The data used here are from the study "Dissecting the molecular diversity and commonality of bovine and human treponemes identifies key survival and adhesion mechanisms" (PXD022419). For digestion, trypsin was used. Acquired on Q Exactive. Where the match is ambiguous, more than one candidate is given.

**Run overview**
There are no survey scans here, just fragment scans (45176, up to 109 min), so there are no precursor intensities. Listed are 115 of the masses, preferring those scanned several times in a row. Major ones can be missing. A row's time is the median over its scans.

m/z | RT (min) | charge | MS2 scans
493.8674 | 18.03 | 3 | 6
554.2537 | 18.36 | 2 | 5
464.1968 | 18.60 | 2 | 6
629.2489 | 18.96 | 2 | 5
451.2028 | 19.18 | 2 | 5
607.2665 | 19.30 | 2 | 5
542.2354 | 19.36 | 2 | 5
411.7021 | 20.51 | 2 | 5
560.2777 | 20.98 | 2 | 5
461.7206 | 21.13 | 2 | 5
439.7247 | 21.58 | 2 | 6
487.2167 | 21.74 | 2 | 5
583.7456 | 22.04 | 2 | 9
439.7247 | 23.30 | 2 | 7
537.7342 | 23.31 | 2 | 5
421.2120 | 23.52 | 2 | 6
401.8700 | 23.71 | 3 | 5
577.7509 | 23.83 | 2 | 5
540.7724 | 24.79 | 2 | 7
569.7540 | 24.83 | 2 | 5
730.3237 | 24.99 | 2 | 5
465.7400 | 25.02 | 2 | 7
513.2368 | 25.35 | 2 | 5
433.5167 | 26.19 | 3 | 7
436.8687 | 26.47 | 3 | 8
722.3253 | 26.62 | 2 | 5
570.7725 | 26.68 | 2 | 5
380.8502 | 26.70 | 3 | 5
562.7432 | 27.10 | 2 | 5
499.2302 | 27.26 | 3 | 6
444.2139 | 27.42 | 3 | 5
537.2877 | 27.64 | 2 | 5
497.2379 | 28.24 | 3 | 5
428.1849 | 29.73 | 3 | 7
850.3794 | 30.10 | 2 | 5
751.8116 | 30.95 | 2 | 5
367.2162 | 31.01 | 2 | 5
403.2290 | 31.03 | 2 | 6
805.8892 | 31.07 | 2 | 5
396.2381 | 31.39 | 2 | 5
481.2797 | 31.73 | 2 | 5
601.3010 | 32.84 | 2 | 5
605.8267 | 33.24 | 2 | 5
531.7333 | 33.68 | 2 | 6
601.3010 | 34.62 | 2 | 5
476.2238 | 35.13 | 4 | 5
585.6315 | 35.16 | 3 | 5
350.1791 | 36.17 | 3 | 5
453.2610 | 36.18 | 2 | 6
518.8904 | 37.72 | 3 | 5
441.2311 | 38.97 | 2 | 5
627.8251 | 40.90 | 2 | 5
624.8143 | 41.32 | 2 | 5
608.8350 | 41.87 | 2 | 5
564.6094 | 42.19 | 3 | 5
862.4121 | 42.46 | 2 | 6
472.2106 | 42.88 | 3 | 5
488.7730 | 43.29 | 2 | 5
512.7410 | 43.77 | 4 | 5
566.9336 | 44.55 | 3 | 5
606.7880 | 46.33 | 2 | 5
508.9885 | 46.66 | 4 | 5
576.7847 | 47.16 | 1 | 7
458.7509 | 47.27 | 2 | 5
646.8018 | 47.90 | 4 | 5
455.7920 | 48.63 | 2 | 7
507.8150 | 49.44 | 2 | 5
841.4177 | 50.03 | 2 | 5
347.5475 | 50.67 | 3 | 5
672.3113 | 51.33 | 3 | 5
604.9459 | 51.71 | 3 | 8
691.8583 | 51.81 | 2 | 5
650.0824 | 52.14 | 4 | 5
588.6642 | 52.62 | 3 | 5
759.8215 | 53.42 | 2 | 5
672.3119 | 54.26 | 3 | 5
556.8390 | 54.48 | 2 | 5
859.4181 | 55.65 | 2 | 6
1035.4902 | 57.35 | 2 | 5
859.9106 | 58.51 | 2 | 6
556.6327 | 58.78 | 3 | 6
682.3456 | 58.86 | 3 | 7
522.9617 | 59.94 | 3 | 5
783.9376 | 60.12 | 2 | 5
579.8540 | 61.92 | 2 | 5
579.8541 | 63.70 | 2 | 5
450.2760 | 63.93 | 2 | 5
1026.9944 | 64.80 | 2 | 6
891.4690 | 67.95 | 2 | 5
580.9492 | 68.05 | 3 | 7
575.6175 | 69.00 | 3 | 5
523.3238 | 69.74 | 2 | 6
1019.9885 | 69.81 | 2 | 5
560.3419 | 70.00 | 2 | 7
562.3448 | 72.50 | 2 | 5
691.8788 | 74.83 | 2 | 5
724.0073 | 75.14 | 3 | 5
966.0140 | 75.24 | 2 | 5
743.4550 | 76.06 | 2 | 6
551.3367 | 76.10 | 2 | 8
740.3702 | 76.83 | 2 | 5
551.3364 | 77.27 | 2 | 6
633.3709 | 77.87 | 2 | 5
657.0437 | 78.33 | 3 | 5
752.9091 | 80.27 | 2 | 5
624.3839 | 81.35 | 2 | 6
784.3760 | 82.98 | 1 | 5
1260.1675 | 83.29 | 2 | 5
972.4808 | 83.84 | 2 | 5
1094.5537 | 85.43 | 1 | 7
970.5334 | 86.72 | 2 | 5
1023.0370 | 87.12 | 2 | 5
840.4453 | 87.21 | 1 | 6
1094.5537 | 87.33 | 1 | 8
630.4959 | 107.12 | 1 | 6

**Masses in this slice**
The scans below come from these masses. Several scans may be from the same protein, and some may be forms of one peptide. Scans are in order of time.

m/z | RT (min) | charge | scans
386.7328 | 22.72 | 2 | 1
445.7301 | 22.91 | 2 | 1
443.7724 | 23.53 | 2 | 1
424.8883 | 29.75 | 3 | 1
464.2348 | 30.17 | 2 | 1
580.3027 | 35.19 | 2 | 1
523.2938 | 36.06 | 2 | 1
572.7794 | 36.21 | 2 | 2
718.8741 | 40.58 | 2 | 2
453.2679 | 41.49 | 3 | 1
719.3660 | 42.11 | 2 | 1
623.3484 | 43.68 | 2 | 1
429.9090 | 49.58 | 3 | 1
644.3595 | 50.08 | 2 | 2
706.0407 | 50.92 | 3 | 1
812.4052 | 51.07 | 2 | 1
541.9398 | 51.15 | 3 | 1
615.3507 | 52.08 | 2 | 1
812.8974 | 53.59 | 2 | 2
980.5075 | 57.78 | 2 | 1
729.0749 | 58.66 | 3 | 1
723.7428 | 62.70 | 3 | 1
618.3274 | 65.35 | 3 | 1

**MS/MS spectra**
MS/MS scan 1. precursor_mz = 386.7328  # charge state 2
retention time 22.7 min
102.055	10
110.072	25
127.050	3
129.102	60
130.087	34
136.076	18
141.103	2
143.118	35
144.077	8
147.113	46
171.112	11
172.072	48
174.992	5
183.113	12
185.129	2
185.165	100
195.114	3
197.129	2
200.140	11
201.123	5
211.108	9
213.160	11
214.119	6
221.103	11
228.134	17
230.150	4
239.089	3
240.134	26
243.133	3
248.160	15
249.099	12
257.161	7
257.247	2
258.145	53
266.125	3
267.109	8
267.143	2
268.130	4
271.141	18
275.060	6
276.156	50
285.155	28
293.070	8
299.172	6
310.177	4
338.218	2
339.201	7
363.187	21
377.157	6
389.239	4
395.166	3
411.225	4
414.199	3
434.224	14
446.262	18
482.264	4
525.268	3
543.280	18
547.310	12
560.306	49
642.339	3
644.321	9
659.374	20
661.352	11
Peak labels:
- y1, 147.113
- y2, 276.156
- y3, 389.239
- y4, 446.262
- y5, 560.306
- y6, 659.374
- b2, 213.160
- y1-H2O, 129.102
- y1-NH3, 130.087
- y2-H2O, 258.145
- y5-NH3, 543.280
- b3-NH3, 310.177
- a2, 185.165
- int(GI-CO), 143.118
- int(NG-CO), 144.077
- int(GI), 171.112
- int(NG), 172.072
- int(VN), 214.119
- int(IE), 243.133
- int(VNG), 271.141
- int(NGI), 285.155
- int(NGIE), 414.199
- imm. E, 102.055
Candidates:
  LVNGIEK	high, 98%
Protein: Dihydrolipoyl dehydrogenase (lpdA, S5ZZX2, Treponema pedis)

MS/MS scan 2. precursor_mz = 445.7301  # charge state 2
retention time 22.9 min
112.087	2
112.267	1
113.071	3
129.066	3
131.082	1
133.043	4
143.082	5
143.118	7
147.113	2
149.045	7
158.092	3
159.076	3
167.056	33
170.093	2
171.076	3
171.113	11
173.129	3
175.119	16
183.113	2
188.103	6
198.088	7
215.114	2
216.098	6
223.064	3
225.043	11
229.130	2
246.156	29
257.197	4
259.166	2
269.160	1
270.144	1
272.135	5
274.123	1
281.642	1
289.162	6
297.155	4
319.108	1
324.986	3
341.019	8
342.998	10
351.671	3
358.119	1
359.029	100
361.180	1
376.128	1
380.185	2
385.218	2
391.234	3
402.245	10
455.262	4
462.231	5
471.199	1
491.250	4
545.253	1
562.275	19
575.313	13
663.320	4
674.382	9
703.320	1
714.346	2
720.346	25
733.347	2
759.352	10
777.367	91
Peak labels:
- y1, 175.119
- y2, 289.162
- y3, 402.245
- y4, 562.275
- y4²⁺, 281.642
- y5, 663.320
- y6, 720.346
- y7, 777.367
- b2, 171.113
- y1-NH3, 158.092
- y2-NH3, 272.135
- y3-NH3, 385.218
- y4-NH3, 545.253
- y6-NH3, 703.320
- y6-H2O²⁺, 351.671
- y7-H2O, 759.352
- y7-H2O²⁺, 380.185
- b5-H2O, 471.199
- a2, 143.118
- int(GT-CO), 131.082
- int(GT), 159.076
- int(GGT-H2O), 198.088
- int(GGT), 216.098
- int(C(+57.02)L), 274.123
- int(GTC(+57.02)), 319.108
- int(GGTC(+57.02)), 376.128
- imm. R-NH3, 112.087
- imm. C(cam), 133.043
Candidates:
  LGGTC(+57.02)LNR	high, 99%
Protein: Dihydrolipoyl dehydrogenase (lpdA, S5ZZX2, Treponema pedis)

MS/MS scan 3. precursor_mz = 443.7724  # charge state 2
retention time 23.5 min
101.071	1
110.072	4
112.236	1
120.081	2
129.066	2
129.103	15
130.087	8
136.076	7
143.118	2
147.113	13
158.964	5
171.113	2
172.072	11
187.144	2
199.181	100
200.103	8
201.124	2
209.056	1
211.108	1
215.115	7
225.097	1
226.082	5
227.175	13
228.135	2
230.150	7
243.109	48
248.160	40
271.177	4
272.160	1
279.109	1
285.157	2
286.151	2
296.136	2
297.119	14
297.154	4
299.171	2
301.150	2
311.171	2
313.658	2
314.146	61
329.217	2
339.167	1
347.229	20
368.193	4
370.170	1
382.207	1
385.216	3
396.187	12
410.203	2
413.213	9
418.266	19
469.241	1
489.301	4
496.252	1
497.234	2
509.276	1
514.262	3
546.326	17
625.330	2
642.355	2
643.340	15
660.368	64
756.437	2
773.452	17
Peak labels:
- y1, 147.113
- y2, 248.160
- y3, 347.229
- y4, 418.266
- y5, 489.301
- y6, 546.326
- y7, 660.368
- y8, 773.452
- b2, 227.175
- y1-H2O, 129.103
- y1-NH3, 130.087
- y2-H2O, 230.150
- y3-H2O, 329.217
- y4-NH3²⁺, 201.124
- y7-H2O, 642.355
- y7-NH3, 643.340
- a2, 199.181
- int(GA-CO), 101.071
- int(GA), 129.066
- int(AV-CO), 143.118
- int(AV), 171.113
- int(NG), 172.072
- int(GAA), 200.103
- int(IN), 228.135
- int(NGA), 243.109
- int(AVT), 272.160
- int(ING), 285.157
- int(GAAV), 299.171
- int(NGAA), 314.146
Candidates:
  IINGAAVTK	high, 99%
Protein: Dihydrolipoyl dehydrogenase (lpdA, S5ZZX2, Treponema pedis)

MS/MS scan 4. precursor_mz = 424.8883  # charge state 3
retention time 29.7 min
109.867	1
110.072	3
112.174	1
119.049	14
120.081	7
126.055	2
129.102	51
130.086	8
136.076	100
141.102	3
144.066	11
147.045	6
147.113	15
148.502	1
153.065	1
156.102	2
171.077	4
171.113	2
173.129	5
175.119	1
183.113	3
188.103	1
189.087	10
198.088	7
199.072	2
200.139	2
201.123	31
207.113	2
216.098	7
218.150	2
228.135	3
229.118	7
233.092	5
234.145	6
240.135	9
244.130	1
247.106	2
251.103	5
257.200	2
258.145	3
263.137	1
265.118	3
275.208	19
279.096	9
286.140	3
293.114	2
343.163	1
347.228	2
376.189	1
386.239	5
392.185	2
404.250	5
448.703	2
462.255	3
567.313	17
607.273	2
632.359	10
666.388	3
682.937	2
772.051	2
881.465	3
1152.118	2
Peak labels:
- y1, 147.113
- y2, 275.208
- y3, 404.250
- y4, 567.313
- y5, 666.388
- y7, 881.465
- b2, 279.096
- b3, 392.185
- b5, 607.273
- y1-H2O, 129.102
- y1-NH3, 130.086
- y2-H2O, 257.200
- y3-H2O, 386.239
- a2, 251.103
- int(TV-CO), 173.129
- int(TV-H2O), 183.113
- int(NT-CO), 188.103
- int(NT-H2O), 198.088
- int(IN-CO), 200.139
- int(TV), 201.123
- int(NT), 216.098
- int(IN), 228.135
- int(DI), 229.118
- int(EK-H2O), 240.135
- int(EK), 258.145
- int(VY), 263.137
- int(YE-CO), 265.118
- int(YE), 293.114
- int(DIN), 343.163
- imm. Y, 136.076
Candidates:
  YDINTVYEKK	high, 99%
Protein: Dihydrolipoyl dehydrogenase (lpdA, S5ZZX2, Treponema pedis)

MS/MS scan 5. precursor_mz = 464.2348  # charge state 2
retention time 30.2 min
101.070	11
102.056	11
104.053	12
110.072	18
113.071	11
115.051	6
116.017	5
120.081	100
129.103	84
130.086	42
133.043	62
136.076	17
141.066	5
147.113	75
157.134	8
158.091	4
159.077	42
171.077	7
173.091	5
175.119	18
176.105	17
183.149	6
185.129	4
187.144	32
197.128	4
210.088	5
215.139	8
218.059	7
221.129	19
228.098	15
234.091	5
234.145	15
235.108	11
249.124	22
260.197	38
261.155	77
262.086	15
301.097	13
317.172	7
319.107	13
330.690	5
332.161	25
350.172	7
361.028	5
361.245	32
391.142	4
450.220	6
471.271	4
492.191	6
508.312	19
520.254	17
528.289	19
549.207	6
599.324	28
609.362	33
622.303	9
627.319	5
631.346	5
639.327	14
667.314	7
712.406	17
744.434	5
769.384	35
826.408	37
Peak labels:
- y1, 147.113
- y2, 260.197
- y3, 361.245
- y4, 508.312
- y5, 609.362
- y6, 769.384
- y7, 826.408
- b2, 159.077
- b3, 319.107
- y1-H2O, 129.103
- y1-NH3, 130.086
- b2-H2O, 141.066
- b3-H2O, 301.097
- b5-H2O, 549.207
- int(TFT-H2O), 332.161
- int(TFT), 350.172
- imm. F, 120.081
- imm. C(cam), 133.043
Candidates:
  TGC(+57.02)TFTLK	high, 99%
Protein: Dihydrolipoyl dehydrogenase (lpdA, S5ZZX2, Treponema pedis)

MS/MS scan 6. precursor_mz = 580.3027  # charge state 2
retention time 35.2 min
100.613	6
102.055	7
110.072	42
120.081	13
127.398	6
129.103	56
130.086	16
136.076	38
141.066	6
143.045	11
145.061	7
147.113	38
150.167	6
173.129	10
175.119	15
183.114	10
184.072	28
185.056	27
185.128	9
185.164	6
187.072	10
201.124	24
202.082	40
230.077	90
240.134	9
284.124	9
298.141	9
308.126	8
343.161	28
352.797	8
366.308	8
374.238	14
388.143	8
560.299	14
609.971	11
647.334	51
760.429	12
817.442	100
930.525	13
Peak labels:
- y1, 147.113
- y3, 374.238
- y5, 560.299
- y6, 647.334
- y8, 817.442
- y9, 930.525
- b2, 230.077
- b3, 343.161
- y1-H2O, 129.103
- y1-NH3, 130.086
- a2, 202.082
- int(SG), 145.061
- int(LS-CO), 173.129
- int(LS-H2O), 183.114
- int(GE), 187.072
- int(LS), 201.124
- int(SGEN), 388.143
- imm. E, 102.055
Candidates:
  NDLGLSGENLK	high, 99%
Protein: Dihydrolipoyl dehydrogenase (lpdA, S5ZZX2, Treponema pedis)

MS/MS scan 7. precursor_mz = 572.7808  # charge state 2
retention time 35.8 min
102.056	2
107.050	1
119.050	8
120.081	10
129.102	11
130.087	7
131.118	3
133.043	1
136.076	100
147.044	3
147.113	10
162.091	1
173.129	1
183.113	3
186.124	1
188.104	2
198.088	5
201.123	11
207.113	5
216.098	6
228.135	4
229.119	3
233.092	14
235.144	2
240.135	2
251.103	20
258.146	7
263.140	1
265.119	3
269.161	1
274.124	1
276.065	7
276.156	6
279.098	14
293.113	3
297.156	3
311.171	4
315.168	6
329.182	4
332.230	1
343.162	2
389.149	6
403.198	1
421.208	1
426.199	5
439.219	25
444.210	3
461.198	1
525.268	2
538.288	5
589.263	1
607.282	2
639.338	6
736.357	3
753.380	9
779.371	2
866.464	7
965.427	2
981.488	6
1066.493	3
Compared with scan 4, this peptide measures about 128.10 Da lighter. The peaks in common include that scan's b2 and y1. Moved by the same mass: that scan's y3 to 276.156 (y2 here), y4 to 439.219 (y3 here), y5 to 538.288 (y4 here), y7 to 753.380 (y6 here).
Peak labels:
- y1, 147.113
- y2, 276.156
- y3, 439.219
- y4, 538.288
- y5, 639.338
- y6, 753.380
- y7, 866.464
- y8, 981.488
- b2, 279.098
- y1-H2O, 129.102
- y1-NH3, 130.087
- y2-H2O, 258.146
- y3-H2O, 421.208
- y5-H2O²⁺, 311.171
- y6-NH3, 736.357
- b5-H2O, 589.263
- a2, 251.103
- int(TV-CO), 173.129
- int(TV-H2O), 183.113
- int(NT-CO), 188.104
- int(NT-H2O), 198.088
- int(TV), 201.123
- int(NT), 216.098
- int(IN), 228.135
- int(DI), 229.119
- int(VY-CO), 235.144
- int(VY), 263.140
- int(YE-CO), 265.119
- int(YE), 293.113
- int(NTV-H2O), 297.156
- int(NTV), 315.168
- int(INT), 329.182
- int(DIN), 343.162
- int(DINT), 444.210
- imm. E, 102.056
- imm. Y, 136.076
Candidates:
  YDINTVYEK	high, 99%
Protein: Dihydrolipoyl dehydrogenase (lpdA, S5ZZX2, Treponema pedis)
Likely also present: LC(+57.02)DLFTGETAC(+57.02)DGKK [z=3] - b2 274.124, y3 332.230, b3 389.149, y7 779.371, y10 1066.493

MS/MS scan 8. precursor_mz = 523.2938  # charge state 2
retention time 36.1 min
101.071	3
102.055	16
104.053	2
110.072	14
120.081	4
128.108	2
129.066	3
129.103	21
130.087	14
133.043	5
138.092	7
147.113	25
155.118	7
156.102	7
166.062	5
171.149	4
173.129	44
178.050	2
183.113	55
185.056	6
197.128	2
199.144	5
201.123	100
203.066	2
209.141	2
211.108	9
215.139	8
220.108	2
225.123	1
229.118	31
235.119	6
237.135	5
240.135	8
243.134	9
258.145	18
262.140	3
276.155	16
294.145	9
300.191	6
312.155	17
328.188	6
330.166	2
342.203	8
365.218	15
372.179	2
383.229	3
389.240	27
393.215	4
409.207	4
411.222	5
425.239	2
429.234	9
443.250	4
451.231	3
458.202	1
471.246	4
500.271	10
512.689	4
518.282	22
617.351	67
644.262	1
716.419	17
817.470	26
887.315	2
Peak labels:
- y1, 147.113
- y2, 276.155
- y3, 389.240
- y4, 518.282
- y5, 617.351
- y6, 716.419
- y7, 817.470
- b2, 229.118
- b3, 330.166
- b4, 429.234
- y1-H2O, 129.103
- y1-NH3, 130.087
- y2-H2O, 258.145
- y4-H2O, 500.271
- b2-H2O, 211.108
- b3-H2O, 312.155
- b4-H2O, 411.222
- a1, 102.055
- a2, 201.123
- int(VV-CO), 171.149
- int(VV), 199.144
- int(EL-CO), 215.139
- int(EL-H2O), 225.123
- int(EL), 243.134
- int(VTV), 300.191
- int(VVE), 328.188
- int(VEL), 342.203
- int(ELE), 372.179
- int(VELE), 471.246
Candidates:
  EVTVVELEK	high, 99%
Protein: Dihydrolipoyl dehydrogenase (lpdA, S5ZZX2, Treponema pedis)

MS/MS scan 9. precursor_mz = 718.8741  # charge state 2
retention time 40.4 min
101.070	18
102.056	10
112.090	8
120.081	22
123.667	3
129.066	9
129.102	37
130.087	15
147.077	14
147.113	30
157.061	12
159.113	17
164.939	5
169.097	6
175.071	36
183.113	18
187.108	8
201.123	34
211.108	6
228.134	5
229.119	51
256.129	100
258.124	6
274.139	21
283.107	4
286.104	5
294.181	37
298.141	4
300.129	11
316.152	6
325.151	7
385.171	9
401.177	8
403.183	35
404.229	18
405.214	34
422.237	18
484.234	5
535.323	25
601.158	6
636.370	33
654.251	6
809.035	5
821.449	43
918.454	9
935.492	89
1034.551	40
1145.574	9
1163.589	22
Peak labels:
- y1, 147.113
- y2, 294.181
- y3, 422.237
- y4, 535.323
- y5, 636.370
- y7, 821.449
- y8, 935.492
- y9, 1034.551
- y10, 1163.589
- b2, 175.071
- b3, 274.139
- b4, 403.183
- y1-H2O, 129.102
- y1-NH3, 130.087
- y3-H2O, 404.229
- y3-NH3, 405.214
- y8-NH3, 918.454
- b2-H2O, 157.061
- b3-H2O, 256.129
- b4-H2O, 385.171
- b5-H2O, 484.234
- a2, 147.077
- int(SV-CO), 159.113
- int(SV-H2O), 169.097
- int(SV), 187.108
- int(VE-CO), 201.123
- int(VE-H2O), 211.108
- int(VE), 229.119
- int(SVE-H2O), 298.141
- int(NGQ), 300.129
- int(SVE), 316.152
- int(NGQT), 401.177
- imm. Q, 101.070
- imm. E, 102.056
- imm. F, 120.081
Candidates:
  SSVEVNGQTLQFK	high, 99%
Protein: Dihydrolipoyl dehydrogenase (lpdA, S5ZZX2, Treponema pedis)

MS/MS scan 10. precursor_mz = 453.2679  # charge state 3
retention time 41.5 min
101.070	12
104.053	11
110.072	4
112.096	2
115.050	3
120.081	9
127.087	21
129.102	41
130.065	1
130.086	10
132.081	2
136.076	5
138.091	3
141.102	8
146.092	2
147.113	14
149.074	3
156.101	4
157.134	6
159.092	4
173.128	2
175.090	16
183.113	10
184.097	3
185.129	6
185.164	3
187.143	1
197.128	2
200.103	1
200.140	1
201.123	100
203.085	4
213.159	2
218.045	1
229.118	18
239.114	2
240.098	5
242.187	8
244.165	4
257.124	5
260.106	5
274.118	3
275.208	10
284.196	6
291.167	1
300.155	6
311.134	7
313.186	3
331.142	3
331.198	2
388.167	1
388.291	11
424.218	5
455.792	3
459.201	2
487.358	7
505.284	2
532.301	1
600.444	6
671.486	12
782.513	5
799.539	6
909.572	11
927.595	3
Peak labels:
- y1, 147.113
- y2, 275.208
- y3, 388.291
- y4, 487.358
- y5, 600.444
- y6, 671.486
- y7, 799.539
- y8, 927.595
- b2, 229.118
- b3, 300.155
- y1-H2O, 129.102
- y1-NH3, 130.086
- y7-NH3, 782.513
- y8-NH3²⁺, 455.792
- a2, 201.123
- int(LA-CO), 157.134
- int(AM-CO), 175.090
- int(LA), 185.129
- int(LV-CO), 185.164
- int(QA), 200.103
- int(AM), 203.085
- int(LV), 213.159
- int(LK), 242.187
- int(QQ), 257.124
- int(MQ), 260.106
- int(ALV), 284.196
- int(QAL), 313.186
- int(AMQ), 331.142
- int(MQQ), 388.167
- int(AMQQ), 459.201
- imm. Q, 101.070
- imm. M, 104.053
Candidates:
  DLAMQQALVLKK	high, 99%
Protein: Dihydrolipoyl dehydrogenase (lpdA, S5ZZX2, Treponema pedis)

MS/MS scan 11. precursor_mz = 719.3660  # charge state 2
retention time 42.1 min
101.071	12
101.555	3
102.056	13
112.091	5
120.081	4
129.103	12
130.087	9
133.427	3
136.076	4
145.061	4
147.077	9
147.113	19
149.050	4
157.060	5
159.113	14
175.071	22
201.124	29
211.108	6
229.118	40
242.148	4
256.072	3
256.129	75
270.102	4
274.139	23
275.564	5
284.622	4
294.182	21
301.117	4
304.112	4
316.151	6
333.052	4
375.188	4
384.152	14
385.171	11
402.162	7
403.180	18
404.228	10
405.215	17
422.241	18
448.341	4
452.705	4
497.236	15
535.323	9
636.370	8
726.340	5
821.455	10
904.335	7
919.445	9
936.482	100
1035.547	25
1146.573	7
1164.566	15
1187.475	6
Compared with scan 9, this peptide measures about 0.98 Da heavier. Recurring here: that scan's b3, b4, y1, y2, y3, y4, y5 and y7. Moved by the same mass: scan 9's y8 to 936.482, y9 to 1035.547.
Peak labels:
- y1, 147.113
- y2, 294.182
- y3, 422.241
- y4, 535.323
- y5, 636.370
- y7, 821.455
- y8, 936.482
- y9, 1035.547
- b2, 175.071
- b3, 274.139
- b4, 403.180
- y1-H2O, 129.103
- y1-NH3, 130.087
- y3-H2O, 404.228
- y3-NH3, 405.215
- y8-NH3, 919.445
- y10-H2O, 1146.573
- b2-H2O, 157.060
- b3-H2O, 256.129
- b4-H2O, 385.171
- a2, 147.077
- a4, 375.188
- int(VE-CO), 201.124
- int(VE-H2O), 211.108
- int(VE), 229.118
- int(LQ), 242.148
- int(SVE), 316.151
- int(N(+0.98)GQT), 402.162
- imm. Q, 101.071
- imm. E, 102.056
- imm. F, 120.081
Candidates:
  SSVEVN(+0.98)GQTLQFK	high, 99%
Protein: Dihydrolipoyl dehydrogenase (lpdA, S5ZZX2, Treponema pedis)

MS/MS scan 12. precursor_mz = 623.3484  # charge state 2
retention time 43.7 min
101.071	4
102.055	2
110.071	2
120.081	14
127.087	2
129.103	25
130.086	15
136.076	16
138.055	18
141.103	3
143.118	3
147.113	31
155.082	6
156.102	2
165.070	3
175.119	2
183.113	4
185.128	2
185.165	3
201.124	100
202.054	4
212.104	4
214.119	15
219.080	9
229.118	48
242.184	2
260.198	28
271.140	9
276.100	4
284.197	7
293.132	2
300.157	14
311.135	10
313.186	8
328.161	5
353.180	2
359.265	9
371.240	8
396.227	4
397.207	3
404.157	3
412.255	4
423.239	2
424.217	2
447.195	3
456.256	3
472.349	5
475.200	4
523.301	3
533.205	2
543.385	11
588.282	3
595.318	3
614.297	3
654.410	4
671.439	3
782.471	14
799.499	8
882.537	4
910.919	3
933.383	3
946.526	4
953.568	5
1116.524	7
Against scan 10, this peptide measures about 112.10 Da lighter. The peaks in common include that scan's b2, b3 and y1.
Peak labels:
- y1, 147.113
- y2, 260.198
- y3, 359.265
- y4, 472.349
- y5, 543.385
- y6, 671.439
- y7, 799.499
- y8, 946.526
- b2, 229.118
- b3, 300.157
- b4, 447.195
- y1-H2O, 129.103
- y1-NH3, 130.086
- y2-H2O, 242.184
- y6-NH3, 654.410
- y7-NH3, 782.471
- y8-CH4SO, 882.537
- a2, 201.124
- int(LA), 185.128
- int(AM(+15.99)), 219.080
- int(M(+15.99)Q), 276.100
- int(ALV), 284.197
- int(QAL), 313.186
- int(QQA), 328.161
- int(M(+15.99)QQ), 404.157
- int(QALV), 412.255
- int(AM(+15.99)QQ), 475.200
- imm. Q, 101.071
Candidates:
  DLAM(+15.99)QQALVLK	high, 99%
Protein: Dihydrolipoyl dehydrogenase (lpdA, S5ZZX2, Treponema pedis)

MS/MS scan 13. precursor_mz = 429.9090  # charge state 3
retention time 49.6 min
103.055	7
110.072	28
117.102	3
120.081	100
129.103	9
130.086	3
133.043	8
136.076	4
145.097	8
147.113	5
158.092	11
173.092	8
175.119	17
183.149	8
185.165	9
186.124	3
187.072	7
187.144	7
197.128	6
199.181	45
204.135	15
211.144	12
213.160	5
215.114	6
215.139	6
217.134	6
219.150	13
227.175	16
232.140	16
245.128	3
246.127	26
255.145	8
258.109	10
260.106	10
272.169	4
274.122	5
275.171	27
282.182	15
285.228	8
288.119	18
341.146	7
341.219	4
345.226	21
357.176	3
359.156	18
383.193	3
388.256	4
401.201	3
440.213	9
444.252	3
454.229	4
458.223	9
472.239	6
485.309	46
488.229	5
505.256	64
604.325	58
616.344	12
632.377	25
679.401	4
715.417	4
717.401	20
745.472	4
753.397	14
Peak labels:
- y1, 175.119
- y2, 232.140
- y3, 345.226
- y4, 505.256
- y5, 604.325
- y6, 717.401
- b2, 215.139
- b4, 401.201
- b5, 472.239
- y1-NH3, 158.092
- y2-NH3, 215.114
- y4-NH3, 488.229
- b2-H2O, 197.128
- b4-H2O, 383.193
- b5-H2O, 454.229
- a2, 187.144
- int(ADA), 258.109
- int(TAD), 288.119
- int(ADAV), 357.176
- int(TADA), 359.156
- imm. C(cam), 133.043
Candidates:
  ITADAVIVC(+57.02)IGR	high, 99%
Protein: Dihydrolipoyl dehydrogenase (lpdA, S5ZZX2, Treponema pedis)

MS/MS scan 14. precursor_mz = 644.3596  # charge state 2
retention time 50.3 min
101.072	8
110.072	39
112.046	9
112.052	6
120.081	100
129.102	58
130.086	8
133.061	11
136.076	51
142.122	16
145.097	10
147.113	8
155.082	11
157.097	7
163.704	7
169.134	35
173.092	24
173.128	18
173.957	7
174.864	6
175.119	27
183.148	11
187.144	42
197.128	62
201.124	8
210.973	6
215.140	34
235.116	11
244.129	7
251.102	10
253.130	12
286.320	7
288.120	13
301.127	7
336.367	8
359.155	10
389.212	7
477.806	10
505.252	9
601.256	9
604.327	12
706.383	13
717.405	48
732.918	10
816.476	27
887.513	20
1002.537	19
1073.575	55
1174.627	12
Same neutral mass as scan 13, at another charge. The peaks in common include that scan's b2, y1, y4, y5 and y6.
Peak labels:
- y1, 175.119
- y4, 505.252
- y5, 604.327
- y6, 717.405
- y7, 816.476
- y8, 887.513
- y9, 1002.537
- y10, 1073.575
- y11, 1174.627
- b2, 215.140
- b2-H2O, 197.128
- a2, 187.144
- int(TAD), 288.120
- int(TADA), 359.155
Candidates:
  ITADAVIVC(+57.02)IGR	high, 99%
Protein: Dihydrolipoyl dehydrogenase (lpdA, S5ZZX2, Treponema pedis)

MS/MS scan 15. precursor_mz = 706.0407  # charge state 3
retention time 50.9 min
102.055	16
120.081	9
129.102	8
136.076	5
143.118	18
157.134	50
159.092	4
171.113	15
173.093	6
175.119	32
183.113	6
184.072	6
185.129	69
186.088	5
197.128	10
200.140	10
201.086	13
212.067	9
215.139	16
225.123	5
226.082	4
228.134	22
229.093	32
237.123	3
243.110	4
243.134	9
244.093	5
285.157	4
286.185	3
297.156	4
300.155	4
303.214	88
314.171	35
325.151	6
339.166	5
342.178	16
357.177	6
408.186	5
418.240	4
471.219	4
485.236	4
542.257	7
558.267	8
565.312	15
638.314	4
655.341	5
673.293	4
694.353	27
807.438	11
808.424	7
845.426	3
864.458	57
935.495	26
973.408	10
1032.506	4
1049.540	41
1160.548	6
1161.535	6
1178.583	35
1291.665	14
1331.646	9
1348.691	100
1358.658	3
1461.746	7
Peak labels:
- y1, 175.119
- y2, 303.214
- y3, 418.240
- y4, 565.312
- y5, 694.353
- y6, 807.438
- y7, 864.458
- y8, 935.495
- y9, 1049.540
- y10, 1178.583
- y11, 1291.665
- y12, 1348.691
- y15²⁺, 845.426
- b2, 185.129
- b3, 314.171
- b6, 655.341
- y2-NH3, 286.185
- y5-NH3²⁺, 339.166
- y9-NH3, 1032.506
- b6-NH3, 638.314
- b8-NH3, 808.424
- a2, 157.134
- int(IG-CO), 143.118
- int(IG), 171.113
- int(AE-CO), 173.093
- int(NA), 186.088
- int(IN-CO), 200.140
- int(AE), 201.086
- int(EI-CO), 215.139
- int(EI-H2O), 225.123
- int(EN-H2O), 226.082
- int(IN), 228.134
- int(NN), 229.093
- int(NAG), 243.110
- int(EI), 243.134
- int(EN), 244.093
- int(NIG), 285.157
- int(GLE), 300.155
- int(INN), 342.178
- int(EIN), 357.177
- int(EINN), 471.219
- imm. E, 102.055
- imm. F, 120.081
Candidates:
  IAEINNIGLENAGIEFDKR	high, 99%
Protein: Dihydrolipoyl dehydrogenase (lpdA, S5ZZX2, Treponema pedis)

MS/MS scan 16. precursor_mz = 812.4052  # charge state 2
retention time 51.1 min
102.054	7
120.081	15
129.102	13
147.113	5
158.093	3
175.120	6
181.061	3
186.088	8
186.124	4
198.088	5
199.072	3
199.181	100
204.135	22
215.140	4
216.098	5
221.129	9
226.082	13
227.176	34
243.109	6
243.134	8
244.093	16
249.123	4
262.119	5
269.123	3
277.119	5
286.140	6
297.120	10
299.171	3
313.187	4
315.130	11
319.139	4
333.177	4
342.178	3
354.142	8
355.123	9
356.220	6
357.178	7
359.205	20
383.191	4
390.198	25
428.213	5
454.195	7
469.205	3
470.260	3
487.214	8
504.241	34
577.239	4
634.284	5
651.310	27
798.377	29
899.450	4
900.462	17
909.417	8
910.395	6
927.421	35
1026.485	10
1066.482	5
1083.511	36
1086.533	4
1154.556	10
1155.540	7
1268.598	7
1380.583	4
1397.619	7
Peak labels:
- y1, 147.113
- y2, 204.135
- y3, 333.177
- y4, 390.198
- y5, 504.241
- y6, 651.310
- y7, 798.377
- y8, 927.421
- y9, 1026.485
- y10, 1083.511
- y11, 1154.556
- y12, 1268.598
- b2, 227.176
- b3, 356.220
- b4, 470.260
- y1-H2O, 129.102
- y2-H2O, 186.124
- y5-NH3, 487.214
- y6-NH3, 634.284
- y8-H2O, 909.417
- y8-NH3, 910.395
- y10-NH3, 1066.482
- a2, 199.181
- int(NA-CO), 158.093
- int(NA), 186.088
- int(IE-CO), 215.140
- int(EN-CO), 216.098
- int(EN-H2O), 226.082
- int(NAG), 243.109
- int(IE), 243.134
- int(EN), 244.093
- int(EF-CO), 249.123
- int(FN), 262.119
- int(EF), 277.119
- int(GVE), 286.140
- int(ENA-H2O), 297.120
- int(ENA), 315.130
- int(FNG), 319.139
- int(NAGV), 342.178
- int(IEN), 357.178
- int(IENA), 428.213
- imm. E, 102.054
- imm. F, 120.081
Candidates:
  LIENAGVEFFNGEGK	high, 99%
Protein: Dihydrolipoyl dehydrogenase (lpdA, S5ZZX2, Treponema pedis)

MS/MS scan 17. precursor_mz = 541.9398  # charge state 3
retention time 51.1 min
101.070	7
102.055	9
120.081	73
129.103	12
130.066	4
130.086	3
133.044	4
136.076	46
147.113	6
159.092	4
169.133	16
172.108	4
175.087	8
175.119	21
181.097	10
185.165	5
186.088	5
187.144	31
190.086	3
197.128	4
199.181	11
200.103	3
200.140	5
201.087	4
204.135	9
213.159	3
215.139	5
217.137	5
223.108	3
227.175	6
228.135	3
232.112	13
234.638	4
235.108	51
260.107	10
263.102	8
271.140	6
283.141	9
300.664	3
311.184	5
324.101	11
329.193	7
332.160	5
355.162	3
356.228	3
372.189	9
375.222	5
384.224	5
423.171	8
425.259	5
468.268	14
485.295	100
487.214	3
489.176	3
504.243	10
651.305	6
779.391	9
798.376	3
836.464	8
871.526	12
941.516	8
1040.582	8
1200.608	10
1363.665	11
Same neutral mass as scan 16, at another charge and at about the same time. The peaks in common include that scan's b2, y1, y2, y5, y6 and y7.
Peak labels:
- y1, 147.113
- y2, 204.135
- y5, 504.243
- y6, 651.305
- y7, 798.376
- b2, 227.175
- y1-H2O, 129.103
- y1-NH3, 130.086
- y4-H2O, 372.189
- y5-NH3, 487.214
- a2, 199.181
- imm. E, 102.055
- imm. F, 120.081
Candidates:
  LIENAGVEFFNGEGK	fairly high, 90%
Protein: Dihydrolipoyl dehydrogenase (lpdA, S5ZZX2, Treponema pedis)
Likely also present: DFYC(+57.02)VILDDPGRR [z=3] - y1 175.119, b2 263.102, y4 485.295, y8 941.516, y9 1040.582, y10 1200.608

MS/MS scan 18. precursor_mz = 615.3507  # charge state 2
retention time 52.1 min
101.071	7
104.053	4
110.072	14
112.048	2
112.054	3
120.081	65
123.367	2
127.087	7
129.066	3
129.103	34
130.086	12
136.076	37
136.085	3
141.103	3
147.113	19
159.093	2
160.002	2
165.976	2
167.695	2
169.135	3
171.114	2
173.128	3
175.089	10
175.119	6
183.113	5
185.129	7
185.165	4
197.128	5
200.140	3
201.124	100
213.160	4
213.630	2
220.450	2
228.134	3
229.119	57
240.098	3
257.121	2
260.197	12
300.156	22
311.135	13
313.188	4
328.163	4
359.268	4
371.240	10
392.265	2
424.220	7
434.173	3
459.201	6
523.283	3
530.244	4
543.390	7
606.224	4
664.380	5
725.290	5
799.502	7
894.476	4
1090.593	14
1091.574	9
Against scan 12, the neutral mass is about 16.00 Da lighter. Shared peaks include scan 12's b2, b3, y1, y2, y3, y5 and y7.
Peak labels:
- y1, 147.113
- y2, 260.197
- y3, 359.268
- y5, 543.390
- y7, 799.502
- b2, 229.119
- b3, 300.156
- y1-H2O, 129.103
- y1-NH3, 130.086
- a2, 201.124
- int(LA), 185.129
- int(LV-CO), 185.165
- int(LV), 213.160
- int(QAL), 313.188
- int(QQA), 328.163
- int(AMQQ), 459.201
- imm. Q, 101.071
- imm. M, 104.053
Candidates:
  DLAMQQALVLK	high, 99%
Protein: Dihydrolipoyl dehydrogenase (lpdA, S5ZZX2, Treponema pedis)

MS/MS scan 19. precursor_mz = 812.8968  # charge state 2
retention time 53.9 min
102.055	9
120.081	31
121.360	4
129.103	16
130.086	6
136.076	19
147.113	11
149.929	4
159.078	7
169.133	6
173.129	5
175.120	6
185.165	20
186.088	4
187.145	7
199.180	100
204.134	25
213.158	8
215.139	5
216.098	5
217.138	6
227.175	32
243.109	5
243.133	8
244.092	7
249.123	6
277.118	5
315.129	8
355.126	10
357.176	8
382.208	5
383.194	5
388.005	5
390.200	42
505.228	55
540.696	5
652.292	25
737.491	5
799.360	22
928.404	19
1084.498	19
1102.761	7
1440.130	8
Relative to scan 17, the neutral mass is about 0.98 Da heavier. Shared peaks include scan 17's b2, y1 and y2. Shifted by that mass: that scan's y5 to 505.228, y6 to 652.292, y7 to 799.360.
Peak labels:
- y1, 147.113
- y2, 204.134
- y4, 390.200
- y5, 505.228
- y6, 652.292
- y7, 799.360
- y8, 928.404
- y10, 1084.498
- b2, 227.175
- y1-H2O, 129.103
- y1-NH3, 130.086
- a2, 199.180
- int(NA), 186.088
- int(IE-CO), 215.139
- int(EN-CO), 216.098
- int(NAG), 243.109
- int(IE), 243.133
- int(EN), 244.092
- int(EF-CO), 249.123
- int(EF), 277.118
- int(ENA), 315.129
- int(IEN), 357.176
- imm. E, 102.055
- imm. F, 120.081
Candidates:
  LIENAGVEFFN(+0.98)GEGK	high, 99%
Protein: Dihydrolipoyl dehydrogenase (lpdA, S5ZZX2, Treponema pedis)

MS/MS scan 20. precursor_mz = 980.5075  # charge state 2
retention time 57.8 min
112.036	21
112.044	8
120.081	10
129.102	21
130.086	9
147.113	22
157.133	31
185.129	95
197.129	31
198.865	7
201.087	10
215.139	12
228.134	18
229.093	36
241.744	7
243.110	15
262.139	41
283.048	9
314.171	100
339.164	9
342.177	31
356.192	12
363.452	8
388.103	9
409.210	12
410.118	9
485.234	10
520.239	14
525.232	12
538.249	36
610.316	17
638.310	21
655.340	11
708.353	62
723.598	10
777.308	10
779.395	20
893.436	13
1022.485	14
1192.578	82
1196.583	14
Relative to scan 15, the neutral mass is about 156.10 Da lighter. Shared peaks include scan 15's b2, b3 and b6. Shifted by that mass: that scan's y2 to 147.113 (y1 here), y3 to 262.139 (y2 here), y4 to 409.210 (y3 here), y5 to 538.249 (y4 here), y7 to 708.353 (y6 here).
Peak labels:
- y1, 147.113
- y2, 262.139
- y3, 409.210
- y4, 538.249
- y6, 708.353
- y7, 779.395
- y8, 893.436
- y9, 1022.485
- y11, 1192.578
- b2, 185.129
- b3, 314.171
- b6, 655.340
- y1-H2O, 129.102
- y1-NH3, 130.086
- y4-H2O, 520.239
- b6-NH3, 638.310
- a2, 157.133
- int(AE), 201.087
- int(IN), 228.134
- int(NN), 229.093
- int(NAG), 243.110
- int(INN), 342.177
- int(NAGI), 356.192
- imm. F, 120.081
Candidates:
  IAEINNIGLENAGIEFDK	high, 99%
Protein: Dihydrolipoyl dehydrogenase (lpdA, S5ZZX2, Treponema pedis)

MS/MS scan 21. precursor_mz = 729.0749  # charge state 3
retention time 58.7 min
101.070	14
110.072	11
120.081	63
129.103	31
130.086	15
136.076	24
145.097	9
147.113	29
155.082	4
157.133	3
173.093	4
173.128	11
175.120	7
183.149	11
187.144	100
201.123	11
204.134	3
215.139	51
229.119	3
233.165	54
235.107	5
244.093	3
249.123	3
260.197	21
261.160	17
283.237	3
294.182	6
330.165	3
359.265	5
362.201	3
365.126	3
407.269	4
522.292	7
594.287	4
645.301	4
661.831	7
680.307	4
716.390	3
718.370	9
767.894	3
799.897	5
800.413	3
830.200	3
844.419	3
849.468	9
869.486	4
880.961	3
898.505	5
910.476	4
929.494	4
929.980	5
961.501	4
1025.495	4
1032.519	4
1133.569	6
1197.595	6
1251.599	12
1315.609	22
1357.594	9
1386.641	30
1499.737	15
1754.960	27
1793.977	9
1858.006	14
Against scan 12, this peptide measures about 939.52 Da heavier. Shared peaks include that scan's y1, y2 and y3.
Peak labels:
- y1, 147.113
- y2, 260.197
- y3, 359.265
- y16, 1858.006
- y16²⁺, 929.494
- b2, 215.139
- y1-H2O, 129.103
- y1-NH3, 130.086
- b4-H2O, 407.269
- a2, 187.144
- imm. Q, 101.070
- imm. F, 120.081
Candidates:
  TILPPFDRDLAM(+15.99)QQALVLK	fairly high, 90%
Protein: Dihydrolipoyl dehydrogenase (lpdA, S5ZZX2, Treponema pedis)

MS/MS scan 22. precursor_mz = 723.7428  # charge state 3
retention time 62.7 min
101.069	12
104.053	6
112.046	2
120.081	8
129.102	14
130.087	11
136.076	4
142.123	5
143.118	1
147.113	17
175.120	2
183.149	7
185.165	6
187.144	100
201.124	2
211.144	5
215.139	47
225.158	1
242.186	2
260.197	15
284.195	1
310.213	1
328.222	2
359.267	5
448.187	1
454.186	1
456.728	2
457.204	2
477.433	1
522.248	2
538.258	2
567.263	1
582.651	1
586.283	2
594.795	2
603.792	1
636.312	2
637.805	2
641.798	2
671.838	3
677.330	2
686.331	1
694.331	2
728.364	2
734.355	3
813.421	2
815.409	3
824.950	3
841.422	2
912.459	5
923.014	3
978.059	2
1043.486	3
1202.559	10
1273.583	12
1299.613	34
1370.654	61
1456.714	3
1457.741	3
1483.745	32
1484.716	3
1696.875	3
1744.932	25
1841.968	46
Compared with scan 21, this peptide measures about 16.00 Da lighter. The peaks in common include scan 21's b2, y1, y2 and y3.
Peak labels:
- y1, 147.113
- y2, 260.197
- y3, 359.267
- y15, 1744.932
- y16, 1841.968
- y17²⁺, 978.059
- b2, 215.139
- b3, 328.222
- y1-H2O, 129.102
- y1-NH3, 130.087
- y2-H2O, 242.186
- b3-H2O, 310.213
- a2, 187.144
- int(LP-CO), 183.149
- int(LP), 211.144
- int(ALV), 284.195
- imm. Q, 101.069
- imm. M, 104.053
- imm. F, 120.081
Candidates:
  TILPPFDRDLAMQQALVLK	fairly high, 90%
Protein: Dihydrolipoyl dehydrogenase (lpdA, S5ZZX2, Treponema pedis)

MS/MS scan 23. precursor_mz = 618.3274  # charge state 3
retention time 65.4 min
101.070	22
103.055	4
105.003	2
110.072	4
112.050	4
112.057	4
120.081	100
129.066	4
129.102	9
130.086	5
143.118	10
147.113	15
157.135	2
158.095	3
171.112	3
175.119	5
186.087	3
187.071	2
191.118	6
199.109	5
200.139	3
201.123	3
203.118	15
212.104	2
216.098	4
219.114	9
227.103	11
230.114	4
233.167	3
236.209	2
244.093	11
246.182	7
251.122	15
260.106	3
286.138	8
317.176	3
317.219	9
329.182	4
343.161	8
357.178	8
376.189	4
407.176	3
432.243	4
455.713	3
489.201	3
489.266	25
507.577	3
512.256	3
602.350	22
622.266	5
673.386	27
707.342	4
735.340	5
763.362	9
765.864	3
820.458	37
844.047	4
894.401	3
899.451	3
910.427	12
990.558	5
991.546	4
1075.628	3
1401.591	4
Peak labels:
- y1, 147.113
- y2, 246.182
- y3, 317.219
- y4, 432.243
- y5, 489.266
- y6, 602.350
- y7, 673.386
- y8, 820.458
- y10, 990.558
- b3, 407.176
- b5, 622.266
- b6, 735.340
- y1-H2O, 129.102
- y1-NH3, 130.086
- a2, 251.122
- int(GI-CO), 143.118
- int(GI), 171.112
- int(QG), 186.087
- int(DA), 187.071
- int(FA-CO), 191.118
- int(QT-H2O), 212.104
- int(TN), 216.098
- int(FA), 219.114
- int(QT), 230.114
- int(GDA), 244.093
- int(MQ), 260.106
- int(IGD), 286.138
- int(TNI), 329.182
- int(GDAV), 343.161
- int(AIGD), 357.178
- imm. Q, 101.070
- imm. F, 120.081
Candidates:
  FMQTNIQGIFAIGDAVK	high, 99%
Protein: Dihydrolipoyl dehydrogenase (lpdA, S5ZZX2, Treponema pedis)

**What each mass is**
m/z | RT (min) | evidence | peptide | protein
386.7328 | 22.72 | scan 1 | LVNGIEK | lpdA
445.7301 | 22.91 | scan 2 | LGGTC(+57.02)LNR | lpdA
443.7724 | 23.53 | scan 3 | IINGAAVTK | lpdA
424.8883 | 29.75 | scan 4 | YDINTVYEKK | lpdA
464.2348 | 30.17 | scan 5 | TGC(+57.02)TFTLK | lpdA
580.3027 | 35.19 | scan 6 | NDLGLSGENLK | lpdA
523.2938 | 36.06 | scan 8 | EVTVVELEK | lpdA
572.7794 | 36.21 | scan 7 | YDINTVYEK | lpdA
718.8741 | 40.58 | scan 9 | SSVEVNGQTLQFK | lpdA
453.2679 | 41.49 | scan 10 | DLAMQQALVLKK | lpdA
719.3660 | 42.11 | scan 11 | SSVEVN(+0.98)GQTLQFK | lpdA
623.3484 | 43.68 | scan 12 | DLAM(+15.99)QQALVLK | lpdA
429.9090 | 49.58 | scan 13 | ITADAVIVC(+57.02)IGR | lpdA
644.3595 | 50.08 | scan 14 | ITADAVIVC(+57.02)IGR | lpdA
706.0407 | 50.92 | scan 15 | IAEINNIGLENAGIEFDKR | lpdA
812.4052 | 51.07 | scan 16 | LIENAGVEFFNGEGK | lpdA
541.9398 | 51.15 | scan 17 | LIENAGVEFFNGEGK | lpdA
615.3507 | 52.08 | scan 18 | DLAMQQALVLK | lpdA
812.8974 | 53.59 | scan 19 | LIENAGVEFFN(+0.98)GEGK | lpdA
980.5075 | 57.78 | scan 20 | IAEINNIGLENAGIEFDK | lpdA
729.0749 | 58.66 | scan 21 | TILPPFDRDLAM(+15.99)QQALVLK | lpdA
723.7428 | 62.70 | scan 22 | TILPPFDRDLAMQQALVLK | lpdA
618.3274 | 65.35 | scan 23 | FMQTNIQGIFAIGDAVK | lpdA

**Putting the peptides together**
- Scans 1, 2, 3, 4, 5, 6, 7, 8, 9, 10, 11, 12, 13, 14, 15, 16, 17, 18, 19, 20, 21, 22 and 23: 17 peptides of Dihydrolipoyl dehydrogenase (lpdA, S5ZZX2, Treponema pedis). These scans cover residues 35-42, 63-83, 90-111, 116-128, 188-216, 221-229, 233-240, 246-276 and 283-299 of its 453 residues.